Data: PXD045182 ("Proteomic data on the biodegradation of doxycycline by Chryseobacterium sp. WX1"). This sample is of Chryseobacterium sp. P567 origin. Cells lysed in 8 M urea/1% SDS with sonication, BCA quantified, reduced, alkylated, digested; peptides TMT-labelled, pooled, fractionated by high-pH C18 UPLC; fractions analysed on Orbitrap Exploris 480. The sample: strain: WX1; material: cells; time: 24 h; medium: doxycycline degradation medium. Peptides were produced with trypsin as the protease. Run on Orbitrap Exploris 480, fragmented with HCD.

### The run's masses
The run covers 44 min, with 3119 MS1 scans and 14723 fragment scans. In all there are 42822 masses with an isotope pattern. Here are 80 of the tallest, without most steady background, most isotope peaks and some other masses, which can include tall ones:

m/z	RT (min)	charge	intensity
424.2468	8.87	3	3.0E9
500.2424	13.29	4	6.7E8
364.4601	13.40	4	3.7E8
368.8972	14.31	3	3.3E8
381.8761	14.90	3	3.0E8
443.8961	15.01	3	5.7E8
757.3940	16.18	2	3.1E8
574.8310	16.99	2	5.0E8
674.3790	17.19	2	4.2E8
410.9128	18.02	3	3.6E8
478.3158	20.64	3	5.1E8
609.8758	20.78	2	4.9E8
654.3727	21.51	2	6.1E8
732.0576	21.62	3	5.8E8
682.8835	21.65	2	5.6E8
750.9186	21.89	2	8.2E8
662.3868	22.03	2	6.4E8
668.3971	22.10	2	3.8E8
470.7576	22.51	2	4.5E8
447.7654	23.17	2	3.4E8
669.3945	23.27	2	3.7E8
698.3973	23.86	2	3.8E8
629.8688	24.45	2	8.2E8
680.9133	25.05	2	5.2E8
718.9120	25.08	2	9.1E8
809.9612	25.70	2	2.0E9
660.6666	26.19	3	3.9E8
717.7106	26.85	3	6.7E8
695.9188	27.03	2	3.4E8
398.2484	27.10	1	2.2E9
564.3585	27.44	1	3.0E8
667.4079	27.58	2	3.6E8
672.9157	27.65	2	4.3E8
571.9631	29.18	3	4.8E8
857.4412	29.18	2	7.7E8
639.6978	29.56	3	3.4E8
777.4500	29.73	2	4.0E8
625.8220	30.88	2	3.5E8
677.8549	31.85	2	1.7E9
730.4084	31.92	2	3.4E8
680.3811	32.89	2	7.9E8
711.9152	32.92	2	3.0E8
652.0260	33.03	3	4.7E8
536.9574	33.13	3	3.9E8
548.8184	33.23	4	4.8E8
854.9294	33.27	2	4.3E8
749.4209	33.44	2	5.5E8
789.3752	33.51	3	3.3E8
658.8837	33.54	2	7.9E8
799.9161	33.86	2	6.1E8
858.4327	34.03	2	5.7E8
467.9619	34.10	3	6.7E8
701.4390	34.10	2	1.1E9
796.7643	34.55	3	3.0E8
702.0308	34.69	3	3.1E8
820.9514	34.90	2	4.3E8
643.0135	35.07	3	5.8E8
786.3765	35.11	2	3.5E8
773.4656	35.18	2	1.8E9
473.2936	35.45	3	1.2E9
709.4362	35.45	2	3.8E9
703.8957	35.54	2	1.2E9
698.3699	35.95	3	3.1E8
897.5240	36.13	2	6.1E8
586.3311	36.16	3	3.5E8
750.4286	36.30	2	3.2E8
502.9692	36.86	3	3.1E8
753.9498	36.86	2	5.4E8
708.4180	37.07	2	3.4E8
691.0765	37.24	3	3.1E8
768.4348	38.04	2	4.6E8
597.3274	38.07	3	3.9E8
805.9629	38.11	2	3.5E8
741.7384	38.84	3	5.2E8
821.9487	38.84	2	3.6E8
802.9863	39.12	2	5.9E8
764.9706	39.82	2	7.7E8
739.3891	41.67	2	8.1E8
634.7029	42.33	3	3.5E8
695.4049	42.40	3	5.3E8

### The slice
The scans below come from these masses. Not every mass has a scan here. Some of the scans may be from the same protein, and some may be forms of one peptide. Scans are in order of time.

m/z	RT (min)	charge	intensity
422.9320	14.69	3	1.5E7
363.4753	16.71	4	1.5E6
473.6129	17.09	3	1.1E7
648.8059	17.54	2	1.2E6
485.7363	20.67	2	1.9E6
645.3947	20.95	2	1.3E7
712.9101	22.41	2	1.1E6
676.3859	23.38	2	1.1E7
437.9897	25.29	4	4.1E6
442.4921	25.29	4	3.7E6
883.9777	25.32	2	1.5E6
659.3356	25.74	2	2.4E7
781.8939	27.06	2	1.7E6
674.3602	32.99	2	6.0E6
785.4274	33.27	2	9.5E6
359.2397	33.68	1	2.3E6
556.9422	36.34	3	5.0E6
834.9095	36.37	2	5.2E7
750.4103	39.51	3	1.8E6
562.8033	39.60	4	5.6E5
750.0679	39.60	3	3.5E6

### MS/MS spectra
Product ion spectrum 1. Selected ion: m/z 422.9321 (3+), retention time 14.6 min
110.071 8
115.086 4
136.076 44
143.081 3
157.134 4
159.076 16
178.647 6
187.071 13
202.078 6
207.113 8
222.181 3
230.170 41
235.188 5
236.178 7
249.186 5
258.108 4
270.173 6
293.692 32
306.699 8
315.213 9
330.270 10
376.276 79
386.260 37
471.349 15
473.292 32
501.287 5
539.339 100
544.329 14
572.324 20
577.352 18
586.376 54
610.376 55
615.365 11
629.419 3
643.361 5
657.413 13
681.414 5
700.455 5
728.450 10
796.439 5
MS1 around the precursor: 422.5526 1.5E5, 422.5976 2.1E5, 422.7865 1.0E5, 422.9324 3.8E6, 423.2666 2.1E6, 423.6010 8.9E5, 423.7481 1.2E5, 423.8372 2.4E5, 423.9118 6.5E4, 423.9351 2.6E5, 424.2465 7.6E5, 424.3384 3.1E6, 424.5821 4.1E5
First choice: IK[+229.1629]DAAYK[+229.1629]
Match probability: 99%
Other contenders: -
What each peak is: 115.086: internal AA-28; 136.076: immonium Y; 143.081: internal AA; 159.076: internal DA-28; 187.071: internal DA; 230.170: cleaved tag; 236.178: b2^2; 258.108: internal DAA; 270.173: y2^2; 293.692: b3^2; 376.276: y1; 471.349: b2; 473.292: internal K[+229.1629]D; 539.339: y2; 544.329: internal K[+229.1629]DA; 577.352: y6^2; 586.376: b3; 610.376: y3; 615.365: internal K[+229.1629]DAA; 629.419: a4; 657.413: b4; 681.414: y4; 700.455: a5; 728.450: b5; 796.439: y5

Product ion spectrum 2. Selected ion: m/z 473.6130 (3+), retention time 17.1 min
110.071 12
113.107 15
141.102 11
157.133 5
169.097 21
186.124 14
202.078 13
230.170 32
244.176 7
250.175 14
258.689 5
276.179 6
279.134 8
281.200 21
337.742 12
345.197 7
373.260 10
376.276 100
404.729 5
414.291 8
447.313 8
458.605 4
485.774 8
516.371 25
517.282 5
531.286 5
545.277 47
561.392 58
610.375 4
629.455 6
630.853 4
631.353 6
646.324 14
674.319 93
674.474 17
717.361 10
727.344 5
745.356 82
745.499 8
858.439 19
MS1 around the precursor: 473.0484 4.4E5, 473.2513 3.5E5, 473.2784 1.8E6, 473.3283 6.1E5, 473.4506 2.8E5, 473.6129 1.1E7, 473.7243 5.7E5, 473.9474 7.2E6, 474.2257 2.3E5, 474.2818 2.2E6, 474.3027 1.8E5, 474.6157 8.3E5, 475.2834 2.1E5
First choice: [+229.1629]-LAHEQYAK[+229.1629] selected as M+1
Match probability: 98%
Other contenders: -
What each peak is: 110.071: immonium H; 230.170: cleaved tag; 276.179: b3^2; 376.276: y1; 404.729: b5^2; 414.291: b2; 447.313: y2; 610.375: y3

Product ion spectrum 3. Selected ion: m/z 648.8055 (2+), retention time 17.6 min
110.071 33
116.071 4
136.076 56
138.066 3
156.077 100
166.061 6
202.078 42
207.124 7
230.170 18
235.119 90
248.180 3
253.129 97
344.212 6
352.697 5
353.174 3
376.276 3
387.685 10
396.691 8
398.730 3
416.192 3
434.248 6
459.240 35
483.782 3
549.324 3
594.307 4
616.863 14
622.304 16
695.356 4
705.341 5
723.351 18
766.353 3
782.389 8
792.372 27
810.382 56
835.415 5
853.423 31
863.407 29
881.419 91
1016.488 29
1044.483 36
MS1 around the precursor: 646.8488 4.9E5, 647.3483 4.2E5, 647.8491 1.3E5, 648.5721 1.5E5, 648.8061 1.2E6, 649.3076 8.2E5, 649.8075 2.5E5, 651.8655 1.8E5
First choice: [+229.1629]-NDYTSAYPH
Match probability: 99%
Other contenders: -
What each peak is: 110.071: immonium H; 136.076: immonium Y; 138.066: y1-18; 156.077: y1; 230.170: cleaved tag; 235.119: y2-18; 253.129: y2; 344.212: b1; 416.192: y3; 459.240: b2; 594.307: a3; 622.304: b3; 695.356: a4; 705.341: b4-18; 723.351: b4; 782.389: a5; 792.372: b5-18; 810.382: b5; 853.423: a6; 863.407: b6-18; 881.419: b6; 1016.488: a7; 1044.483: b7

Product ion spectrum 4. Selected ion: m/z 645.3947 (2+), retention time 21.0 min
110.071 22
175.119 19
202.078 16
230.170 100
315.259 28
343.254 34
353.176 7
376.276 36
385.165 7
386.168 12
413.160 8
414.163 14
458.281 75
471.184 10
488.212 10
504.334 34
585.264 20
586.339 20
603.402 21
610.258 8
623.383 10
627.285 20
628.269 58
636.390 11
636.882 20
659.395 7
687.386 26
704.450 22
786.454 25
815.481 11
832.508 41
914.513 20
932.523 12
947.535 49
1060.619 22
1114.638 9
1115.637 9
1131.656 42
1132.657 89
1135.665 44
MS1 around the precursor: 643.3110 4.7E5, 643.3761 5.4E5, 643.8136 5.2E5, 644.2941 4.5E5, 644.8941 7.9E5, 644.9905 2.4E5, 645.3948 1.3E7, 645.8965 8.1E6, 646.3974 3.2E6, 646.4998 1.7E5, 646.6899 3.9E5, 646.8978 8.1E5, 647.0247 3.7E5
First choice: [+229.1629]-IDQTVQK[+229.1629]
Match probability: 99%
Other contenders: -
What each peak is: 230.170: cleaved tag; 315.259: a1; 343.254: b1; 376.276: y1; 458.281: b2; 504.334: y2; 586.339: b3; 603.402: y3; 636.390: precursor-18^2; 636.882: precursor-17^2; 659.395: a4; 687.386: b4; 704.450: y4; 786.454: b5; 815.481: y5-17; 832.508: y5; 914.513: b6; 947.535: y6

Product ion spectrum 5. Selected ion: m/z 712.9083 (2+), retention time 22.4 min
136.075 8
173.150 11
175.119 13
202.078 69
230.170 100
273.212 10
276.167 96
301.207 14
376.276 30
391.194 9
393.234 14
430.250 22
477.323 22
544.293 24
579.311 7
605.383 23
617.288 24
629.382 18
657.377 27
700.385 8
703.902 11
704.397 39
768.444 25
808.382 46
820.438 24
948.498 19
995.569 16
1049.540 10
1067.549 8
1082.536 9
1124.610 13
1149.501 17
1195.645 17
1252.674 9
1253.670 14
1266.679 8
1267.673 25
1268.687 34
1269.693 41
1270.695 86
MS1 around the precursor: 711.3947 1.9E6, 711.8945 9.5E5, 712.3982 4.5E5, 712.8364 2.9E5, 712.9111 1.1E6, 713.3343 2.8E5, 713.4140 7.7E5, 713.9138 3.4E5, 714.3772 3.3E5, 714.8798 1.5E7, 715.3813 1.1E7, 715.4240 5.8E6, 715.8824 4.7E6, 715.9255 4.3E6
First choice: [+229.1629]-AENLYQTK[+229.1629]
Match probability: 99%
Other contenders: -
What each peak is: 136.075: immonium Y; 230.170: cleaved tag; 273.212: a1; 301.207: b1; 376.276: y1; 430.250: b2; 477.323: y2; 544.293: b3; 605.383: y3; 629.382: a4; 657.377: b4; 703.902: precursor-18^2; 704.397: precursor-17^2; 768.444: y4; 820.438: b5; 948.498: b6; 995.569: y6; 1049.540: b7; 1124.610: y7

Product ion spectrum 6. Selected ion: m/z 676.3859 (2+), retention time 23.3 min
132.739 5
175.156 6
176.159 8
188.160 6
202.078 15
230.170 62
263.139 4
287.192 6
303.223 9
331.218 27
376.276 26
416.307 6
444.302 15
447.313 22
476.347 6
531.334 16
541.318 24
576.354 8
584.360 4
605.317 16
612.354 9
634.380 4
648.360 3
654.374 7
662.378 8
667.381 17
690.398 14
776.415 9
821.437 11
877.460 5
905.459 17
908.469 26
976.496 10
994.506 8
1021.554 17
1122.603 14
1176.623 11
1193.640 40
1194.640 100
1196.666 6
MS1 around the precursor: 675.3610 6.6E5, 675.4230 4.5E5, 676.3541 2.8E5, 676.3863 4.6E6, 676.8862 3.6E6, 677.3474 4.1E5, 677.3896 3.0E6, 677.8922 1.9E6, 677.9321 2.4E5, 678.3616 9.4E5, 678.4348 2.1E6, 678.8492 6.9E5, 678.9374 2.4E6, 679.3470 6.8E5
First choice: [+229.1629]-TIM[+15.9949]ANEAK[+229.1629]
Match probability: 99%
Other contenders: -
What each peak is: 230.170: cleaved tag; 303.223: a1; 331.218: b1; 376.276: y1; 416.307: a2; 444.302: b2; 447.313: y2; 576.354: y3; 634.380: a4; 662.378: b4; 667.381: precursor-18^2; 690.398: y4; 776.415: b5; 877.460: a6; 905.459: b6; 908.469: y6; 976.496: b7; 1021.554: y7

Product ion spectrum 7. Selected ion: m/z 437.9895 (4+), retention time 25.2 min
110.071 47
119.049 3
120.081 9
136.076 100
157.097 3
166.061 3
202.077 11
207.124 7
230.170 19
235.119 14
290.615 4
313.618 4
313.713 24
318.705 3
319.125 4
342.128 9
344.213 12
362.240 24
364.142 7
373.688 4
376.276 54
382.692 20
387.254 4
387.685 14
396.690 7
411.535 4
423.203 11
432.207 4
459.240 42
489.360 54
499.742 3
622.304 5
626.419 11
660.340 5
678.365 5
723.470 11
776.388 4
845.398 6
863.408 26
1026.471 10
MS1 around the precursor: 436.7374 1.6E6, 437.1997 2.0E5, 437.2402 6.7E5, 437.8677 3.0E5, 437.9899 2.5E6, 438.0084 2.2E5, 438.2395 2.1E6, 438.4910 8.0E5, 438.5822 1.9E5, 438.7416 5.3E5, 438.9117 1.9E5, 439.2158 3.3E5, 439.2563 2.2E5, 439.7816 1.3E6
Against scan 3, this peptide measures about 452.33 Da heavier. Recurring here: that scan's b1, b2 and b3.
First choice: [+229.1629]-NDYT[-18.0106]SAYPHLK[+229.1629]
Match probability: 55%
Other contenders: [+229.1629]-NDYTS[-18.0106]AYPHLK[+229.1629] - 35%
Localization is not certain.
What each peak is for the first candidate: 110.071: immonium H; 136.076: immonium Y; 207.124: internal PH-28; 230.170: cleaved tag; 235.119: internal PH; 313.713: y3^2; 344.213: b1; 362.240: y4^2; 376.276: y1; 459.240: b2; 489.360: y2; 622.304: b3; 626.419: y3; 723.470: y4; 845.398: b6-18; 863.408: b6; 1026.471: b7

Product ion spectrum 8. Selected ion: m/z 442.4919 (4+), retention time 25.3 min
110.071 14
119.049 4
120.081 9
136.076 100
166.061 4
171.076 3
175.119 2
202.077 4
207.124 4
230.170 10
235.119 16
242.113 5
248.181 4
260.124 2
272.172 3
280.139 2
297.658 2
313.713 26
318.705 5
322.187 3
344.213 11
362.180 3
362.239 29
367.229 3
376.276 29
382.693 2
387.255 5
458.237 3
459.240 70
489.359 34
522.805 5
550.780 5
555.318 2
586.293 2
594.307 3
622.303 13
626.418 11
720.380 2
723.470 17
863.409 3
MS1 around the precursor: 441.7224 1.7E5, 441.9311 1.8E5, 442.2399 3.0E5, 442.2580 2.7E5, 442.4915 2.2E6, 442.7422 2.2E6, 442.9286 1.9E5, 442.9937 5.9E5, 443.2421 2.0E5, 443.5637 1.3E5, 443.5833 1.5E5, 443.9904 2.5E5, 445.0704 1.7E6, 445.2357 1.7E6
Against scan 3, the neutral mass is about 470.34 Da heavier. The peaks in common include scan 3's b1, b2 and b3. Moved by the same mass: that scan's y1 to 626.418 (y3 here), y2 to 723.470 (y4 here).
First choice: [+229.1629]-NDYTSAYPHLK[+229.1629]
Match probability: 99%
Other contenders: -
What each peak is: 110.071: immonium H; 136.076: immonium Y; 207.124: internal PH-28; 230.170: cleaved tag; 235.119: internal PH; 242.113: internal TSA-18; 260.124: internal TSA; 313.713: y3^2; 344.213: b1; 362.239: y4^2; 376.276: y1; 459.240: b2; 489.359: y2; 522.805: y7^2; 594.307: a3; 622.303: b3; 626.418: y3; 723.470: y4; 863.409: b6-18

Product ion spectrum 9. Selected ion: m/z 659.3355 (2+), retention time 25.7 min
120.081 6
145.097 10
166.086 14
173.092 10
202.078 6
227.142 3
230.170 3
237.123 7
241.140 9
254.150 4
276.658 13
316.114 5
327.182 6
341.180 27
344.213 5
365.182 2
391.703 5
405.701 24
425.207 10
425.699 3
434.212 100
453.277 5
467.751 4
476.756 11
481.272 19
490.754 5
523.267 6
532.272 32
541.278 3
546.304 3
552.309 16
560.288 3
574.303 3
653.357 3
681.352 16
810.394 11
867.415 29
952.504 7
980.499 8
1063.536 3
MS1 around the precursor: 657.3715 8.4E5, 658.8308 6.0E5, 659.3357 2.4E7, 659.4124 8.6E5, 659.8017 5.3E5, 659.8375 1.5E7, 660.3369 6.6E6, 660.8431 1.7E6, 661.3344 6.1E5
First choice: [+229.1629]-NHAEEGLTAF
Match probability: 99%
Other contenders: -
What each peak is: 120.081: immonium F; 145.097: internal TA-28; 166.086: y1; 173.092: internal TA; 230.170: cleaved tag; 237.123: y2; 316.114: internal EEG; 344.213: b1; 405.701: b5^2; 425.207: b6-18^2; 425.699: b6-17^2; 434.212: b6^2; 453.277: a2; 481.272: b2; 490.754: b7^2; 532.272: b8-18^2; 541.278: b8^2; 552.309: b3; 653.357: a4; 681.352: b4; 810.394: b5; 867.415: b6; 952.504: a7; 980.499: b7; 1063.536: b8-18

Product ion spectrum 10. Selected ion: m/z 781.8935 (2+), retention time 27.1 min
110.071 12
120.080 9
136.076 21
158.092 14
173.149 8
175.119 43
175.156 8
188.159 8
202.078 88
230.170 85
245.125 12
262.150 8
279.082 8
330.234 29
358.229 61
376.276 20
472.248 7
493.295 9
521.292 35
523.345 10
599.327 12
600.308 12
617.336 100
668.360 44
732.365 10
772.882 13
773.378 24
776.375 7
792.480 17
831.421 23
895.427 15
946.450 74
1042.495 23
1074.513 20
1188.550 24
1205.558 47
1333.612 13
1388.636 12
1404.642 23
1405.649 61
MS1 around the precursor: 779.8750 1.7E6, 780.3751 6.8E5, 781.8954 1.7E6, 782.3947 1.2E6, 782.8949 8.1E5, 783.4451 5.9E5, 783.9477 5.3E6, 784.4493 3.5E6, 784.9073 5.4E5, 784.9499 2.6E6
First choice: [+229.1629]-QYFYN[+0.9840]QNLSR
Match probability: 99%
Other contenders: -
What each peak is: 120.080: immonium F; 136.076: immonium Y; 158.092: y1-17; 175.119: y1; 230.170: cleaved tag; 245.125: y2-17; 262.150: y2; 330.234: a1; 358.229: b1; 472.248: y4-17; 493.295: a2; 521.292: b2; 599.327: y5-18; 600.308: y5-17; 617.336: y5; 668.360: b3; 732.365: y6; 772.882: precursor-18^2; 773.378: precursor-17^2; 831.421: b4; 895.427: y7; 946.450: b5; 1042.495: y8; 1074.513: b6; 1188.550: b7; 1205.558: y9

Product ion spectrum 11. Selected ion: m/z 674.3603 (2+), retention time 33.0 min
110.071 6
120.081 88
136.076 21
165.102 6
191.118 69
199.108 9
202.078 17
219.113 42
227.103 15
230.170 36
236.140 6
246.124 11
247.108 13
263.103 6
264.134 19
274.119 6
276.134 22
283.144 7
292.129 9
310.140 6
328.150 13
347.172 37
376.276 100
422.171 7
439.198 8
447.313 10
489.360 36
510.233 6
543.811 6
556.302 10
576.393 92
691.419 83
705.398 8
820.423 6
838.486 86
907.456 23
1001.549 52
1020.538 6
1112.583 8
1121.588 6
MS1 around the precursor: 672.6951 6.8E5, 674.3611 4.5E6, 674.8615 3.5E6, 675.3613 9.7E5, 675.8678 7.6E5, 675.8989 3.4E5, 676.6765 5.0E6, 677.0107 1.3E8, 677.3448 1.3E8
First choice: AFQYFDSIK[+229.1629]
Match probability: 99%
Other contenders: -
What each peak is: 120.081: immonium F; 136.076: immonium Y; 191.118: a2; 219.113: b2; 230.170: cleaved tag; 263.103: internal FD; 264.134: internal QY-28; 276.134: internal FQ; 292.129: internal QY; 347.172: b3; 376.276: y1; 439.198: internal FQY; 489.360: y2; 510.233: b4; 556.302: y7-18^2; 576.393: y3; 691.419: y4; 838.486: y5; 1001.549: y6; 1112.583: y7-17

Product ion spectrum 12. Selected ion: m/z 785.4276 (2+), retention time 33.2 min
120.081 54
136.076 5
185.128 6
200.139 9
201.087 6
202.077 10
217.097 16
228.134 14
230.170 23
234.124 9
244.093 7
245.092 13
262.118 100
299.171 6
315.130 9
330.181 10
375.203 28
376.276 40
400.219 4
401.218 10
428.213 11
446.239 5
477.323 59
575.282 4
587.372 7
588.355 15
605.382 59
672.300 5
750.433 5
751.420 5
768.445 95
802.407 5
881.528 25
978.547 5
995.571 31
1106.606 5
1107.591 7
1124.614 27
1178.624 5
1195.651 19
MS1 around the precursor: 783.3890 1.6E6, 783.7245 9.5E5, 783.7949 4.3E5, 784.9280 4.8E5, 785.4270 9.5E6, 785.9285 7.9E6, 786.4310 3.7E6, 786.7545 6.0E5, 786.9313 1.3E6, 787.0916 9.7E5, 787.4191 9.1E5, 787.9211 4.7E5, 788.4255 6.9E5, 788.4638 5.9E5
Against scan 5, the neutral mass is about 145.04 Da heavier. Recurring here: that scan's y1, y2, y3, y4, y6 and y7. Shifted by that mass: that scan's b1 to 446.239 (b4 here), b2 to 575.282 (b5 here), b4 to 802.407 (b7 here).
First choice: FNLAENLYQTK[+229.1629]
Match probability: 99%
Other contenders: -
What each peak is: 120.081: immonium F; 136.076: immonium Y; 185.128: internal LA; 200.139: internal NL-28; 201.087: internal AE; 228.134: internal NL; 230.170: cleaved tag; 234.124: a2; 244.093: internal EN; 245.092: b2-17; 262.118: b2; 299.171: internal NLA; 315.130: internal AEN; 375.203: b3; 376.276: y1; 428.213: internal NLAE; 446.239: b4; 477.323: y2; 575.282: b5; 587.372: y3-18; 588.355: y3-17; 605.382: y3; 672.300: b6-17; 750.433: y4-18; 751.420: y4-17; 768.445: y4; 802.407: b7; 881.528: y5; 978.547: y6-17; 995.571: y6; 1106.606: y7-18; 1107.591: y7-17; 1124.614: y7; 1178.624: y8-17; 1195.651: y8

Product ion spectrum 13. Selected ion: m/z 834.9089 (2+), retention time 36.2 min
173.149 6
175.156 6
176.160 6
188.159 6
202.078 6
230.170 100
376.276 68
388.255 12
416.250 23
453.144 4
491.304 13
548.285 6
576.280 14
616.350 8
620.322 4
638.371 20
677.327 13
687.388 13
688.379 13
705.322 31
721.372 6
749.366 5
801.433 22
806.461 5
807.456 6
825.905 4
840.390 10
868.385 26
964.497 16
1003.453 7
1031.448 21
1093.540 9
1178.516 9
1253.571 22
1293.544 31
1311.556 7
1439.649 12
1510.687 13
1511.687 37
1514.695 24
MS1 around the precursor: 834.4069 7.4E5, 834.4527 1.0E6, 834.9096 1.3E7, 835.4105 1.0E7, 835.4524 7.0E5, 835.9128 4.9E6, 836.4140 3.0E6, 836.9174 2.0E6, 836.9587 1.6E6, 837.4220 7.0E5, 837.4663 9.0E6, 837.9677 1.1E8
First choice: [+229.1629]-WC[+57.0215]EYYFDK[+229.1629]
Match probability: 99%
Other contenders: -
What each peak is: 230.170: cleaved tag; 376.276: y1; 388.255: a1; 416.250: b1; 453.144: internal C[+57.0215]EY; 491.304: y2; 548.285: a2; 576.280: b2; 638.371: y3; 677.327: a3; 705.322: b3; 801.433: y4; 825.905: precursor-18^2; 840.390: a4; 868.385: b4; 964.497: y5; 1003.453: a5; 1031.448: b5; 1093.540: y6; 1178.516: b6; 1253.571: y7; 1293.544: b7

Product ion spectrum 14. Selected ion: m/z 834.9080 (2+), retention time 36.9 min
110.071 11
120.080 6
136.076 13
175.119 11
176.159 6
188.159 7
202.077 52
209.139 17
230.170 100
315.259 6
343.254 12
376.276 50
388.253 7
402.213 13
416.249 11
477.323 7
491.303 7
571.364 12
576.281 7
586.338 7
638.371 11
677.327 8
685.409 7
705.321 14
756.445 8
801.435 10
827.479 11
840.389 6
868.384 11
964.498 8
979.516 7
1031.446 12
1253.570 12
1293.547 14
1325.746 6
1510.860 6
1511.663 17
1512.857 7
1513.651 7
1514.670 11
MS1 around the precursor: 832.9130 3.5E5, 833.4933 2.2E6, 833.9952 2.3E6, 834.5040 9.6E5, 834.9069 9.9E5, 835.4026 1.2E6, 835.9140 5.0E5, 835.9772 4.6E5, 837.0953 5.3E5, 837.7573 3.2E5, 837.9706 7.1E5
Same precursor as scan 13. Recurring here: scan 13's b5, b7, y1, y2, y3, y4, y5 and y7.
First choice: [+229.1629]-WC[+57.0215]EYYFDK[+229.1629]
Match probability: 99%
Other contenders: -
What each peak is: 120.080: immonium F; 136.076: immonium Y; 230.170: cleaved tag; 376.276: y1; 388.253: a1; 416.249: b1; 491.303: y2; 576.281: b2; 638.371: y3; 677.327: a3; 705.321: b3; 801.435: y4; 840.389: a4; 868.384: b4; 964.498: y5; 1031.446: b5; 1253.570: y7; 1293.547: b7

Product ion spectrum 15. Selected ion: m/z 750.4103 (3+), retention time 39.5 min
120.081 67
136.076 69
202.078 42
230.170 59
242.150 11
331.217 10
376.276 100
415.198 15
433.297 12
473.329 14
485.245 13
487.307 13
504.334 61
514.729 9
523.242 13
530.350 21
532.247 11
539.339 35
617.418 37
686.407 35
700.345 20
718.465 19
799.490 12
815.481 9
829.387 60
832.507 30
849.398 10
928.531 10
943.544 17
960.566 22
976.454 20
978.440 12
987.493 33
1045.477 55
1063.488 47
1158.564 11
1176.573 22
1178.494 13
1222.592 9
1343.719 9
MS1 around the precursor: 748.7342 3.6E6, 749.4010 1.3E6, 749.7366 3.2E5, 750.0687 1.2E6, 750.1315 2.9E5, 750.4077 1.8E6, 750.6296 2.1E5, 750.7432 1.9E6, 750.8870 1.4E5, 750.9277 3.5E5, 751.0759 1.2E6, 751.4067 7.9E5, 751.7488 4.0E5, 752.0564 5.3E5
First choice: [+229.1629]-TPAGGGTTDYAVEIFYK[+229.1629] selected as M+1
Match probability: 85%
Other contenders: -
What each peak is: 120.081: immonium F; 136.076: immonium Y; 230.170: cleaved tag; 331.217: b1; 376.276: y1; 539.339: y2; 686.407: y3; 799.490: y4; 928.531: y5; 987.493: b9

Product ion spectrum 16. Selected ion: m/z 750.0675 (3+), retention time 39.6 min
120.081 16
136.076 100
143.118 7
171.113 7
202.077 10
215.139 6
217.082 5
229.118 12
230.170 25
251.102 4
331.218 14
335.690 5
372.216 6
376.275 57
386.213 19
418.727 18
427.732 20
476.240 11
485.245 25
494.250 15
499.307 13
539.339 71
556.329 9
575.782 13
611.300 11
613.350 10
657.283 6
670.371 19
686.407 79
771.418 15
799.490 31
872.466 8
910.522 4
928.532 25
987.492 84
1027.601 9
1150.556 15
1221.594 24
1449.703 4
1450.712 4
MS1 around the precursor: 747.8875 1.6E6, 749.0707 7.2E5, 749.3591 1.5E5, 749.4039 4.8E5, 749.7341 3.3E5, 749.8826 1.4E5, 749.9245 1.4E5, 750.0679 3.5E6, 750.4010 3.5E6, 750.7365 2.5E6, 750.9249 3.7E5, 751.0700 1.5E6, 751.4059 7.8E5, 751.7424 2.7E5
First choice: [+229.1629]-TPAGGGTTDYAVEIFYK[+229.1629]
Match probability: 99%
Other contenders: -
What each peak is: 120.081: immonium F; 136.076: immonium Y; 143.118: internal AV-28; 171.113: internal AV; 217.082: internal TD; 229.118: internal VE; 230.170: cleaved tag; 331.218: b1; 376.275: y1; 499.307: b3; 539.339: y2; 556.329: b4; 613.350: b5; 670.371: b6; 686.407: y3; 771.418: b7; 799.490: y4; 872.466: b8; 910.522: y5-18; 928.532: y5; 987.492: b9; 1027.601: y6; 1150.556: b10; 1221.594: b11; 1449.703: b13; 1450.712: b13 13C

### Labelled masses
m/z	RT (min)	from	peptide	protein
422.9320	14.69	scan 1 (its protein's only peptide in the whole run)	IK[+229.1629]DAAYK[+229.1629]	rplS (rests on one peptide)
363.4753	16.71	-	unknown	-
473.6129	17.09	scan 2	[+229.1629]-LAHEQYAK[+229.1629] selected as M+1	Tetratricopeptide repeat protein (A0A411DH07)
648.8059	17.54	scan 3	[+229.1629]-NDYTSAYPH	Tetratricopeptide repeat protein (A0A411DH07)
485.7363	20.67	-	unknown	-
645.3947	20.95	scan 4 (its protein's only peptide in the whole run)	[+229.1629]-IDQTVQK[+229.1629]	Uncharacterized protein (A0A1Z3W3S6) (rests on one peptide)
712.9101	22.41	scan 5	[+229.1629]-AENLYQTK[+229.1629]	Tetratricopeptide repeat protein (A0A411DH07)
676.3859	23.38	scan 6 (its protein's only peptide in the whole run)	[+229.1629]-TIM[+15.9949]ANEAK[+229.1629]	M23 family metallopeptidase (A0A411DNU4) (rests on one peptide)
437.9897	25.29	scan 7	[+229.1629]-NDYT[-18.0106]SAYPHLK[+229.1629] (site uncertain)	Tetratricopeptide repeat protein (A0A411DH07)
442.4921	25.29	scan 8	[+229.1629]-NDYTSAYPHLK[+229.1629]	Tetratricopeptide repeat protein (A0A411DH07)
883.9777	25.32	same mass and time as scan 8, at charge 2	[+229.1629]-NDYTSAYPHLK[+229.1629]	Tetratricopeptide repeat protein (A0A411DH07)
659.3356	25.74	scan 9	[+229.1629]-NHAEEGLTAF	Tetratricopeptide repeat protein (A0A411DH07)
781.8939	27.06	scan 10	[+229.1629]-QYFYN[+0.9840]QNLSR	a variant or close relative of Tetratricopeptide repeat protein (A0A411DH07)
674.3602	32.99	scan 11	AFQYFDSIK[+229.1629]	Tetratricopeptide repeat protein (A0A411DH07)
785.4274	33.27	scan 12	FNLAENLYQTK[+229.1629]	Tetratricopeptide repeat protein (A0A411DH07)
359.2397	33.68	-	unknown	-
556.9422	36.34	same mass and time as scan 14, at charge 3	[+229.1629]-WC[+57.0215]EYYFDK[+229.1629]	NAD-dependent epimerase/dehydratase family protein (A0AAD1DX83)
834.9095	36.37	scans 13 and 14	[+229.1629]-WC[+57.0215]EYYFDK[+229.1629]	NAD-dependent epimerase/dehydratase family protein (A0AAD1DX83)
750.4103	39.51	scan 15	[+229.1629]-TPAGGGTTDYAVEIFYK[+229.1629] selected as M+1	NAD-dependent epimerase/dehydratase family protein (A0AAD1DX83)
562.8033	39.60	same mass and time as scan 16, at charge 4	[+229.1629]-TPAGGGTTDYAVEIFYK[+229.1629]	NAD-dependent epimerase/dehydratase family protein (A0AAD1DX83)
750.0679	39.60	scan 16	[+229.1629]-TPAGGGTTDYAVEIFYK[+229.1629]	NAD-dependent epimerase/dehydratase family protein (A0AAD1DX83)

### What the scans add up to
- Scans 2, 3, 5, 7, 8, 9, 10, 11 and 12: 8 peptides of Tetratricopeptide repeat protein (EU348_00025, A0A411DH07, Chryseobacterium indologenes) or of its close relatives.
- Scans 13, 14, 15 and 16: 2 peptides of NAD-dependent epimerase/dehydratase family protein (EG352_22575, A0AAD1DX83, Chryseobacterium indologenes). These scans cover residues 156-163 and 181-197 of its 321 residues.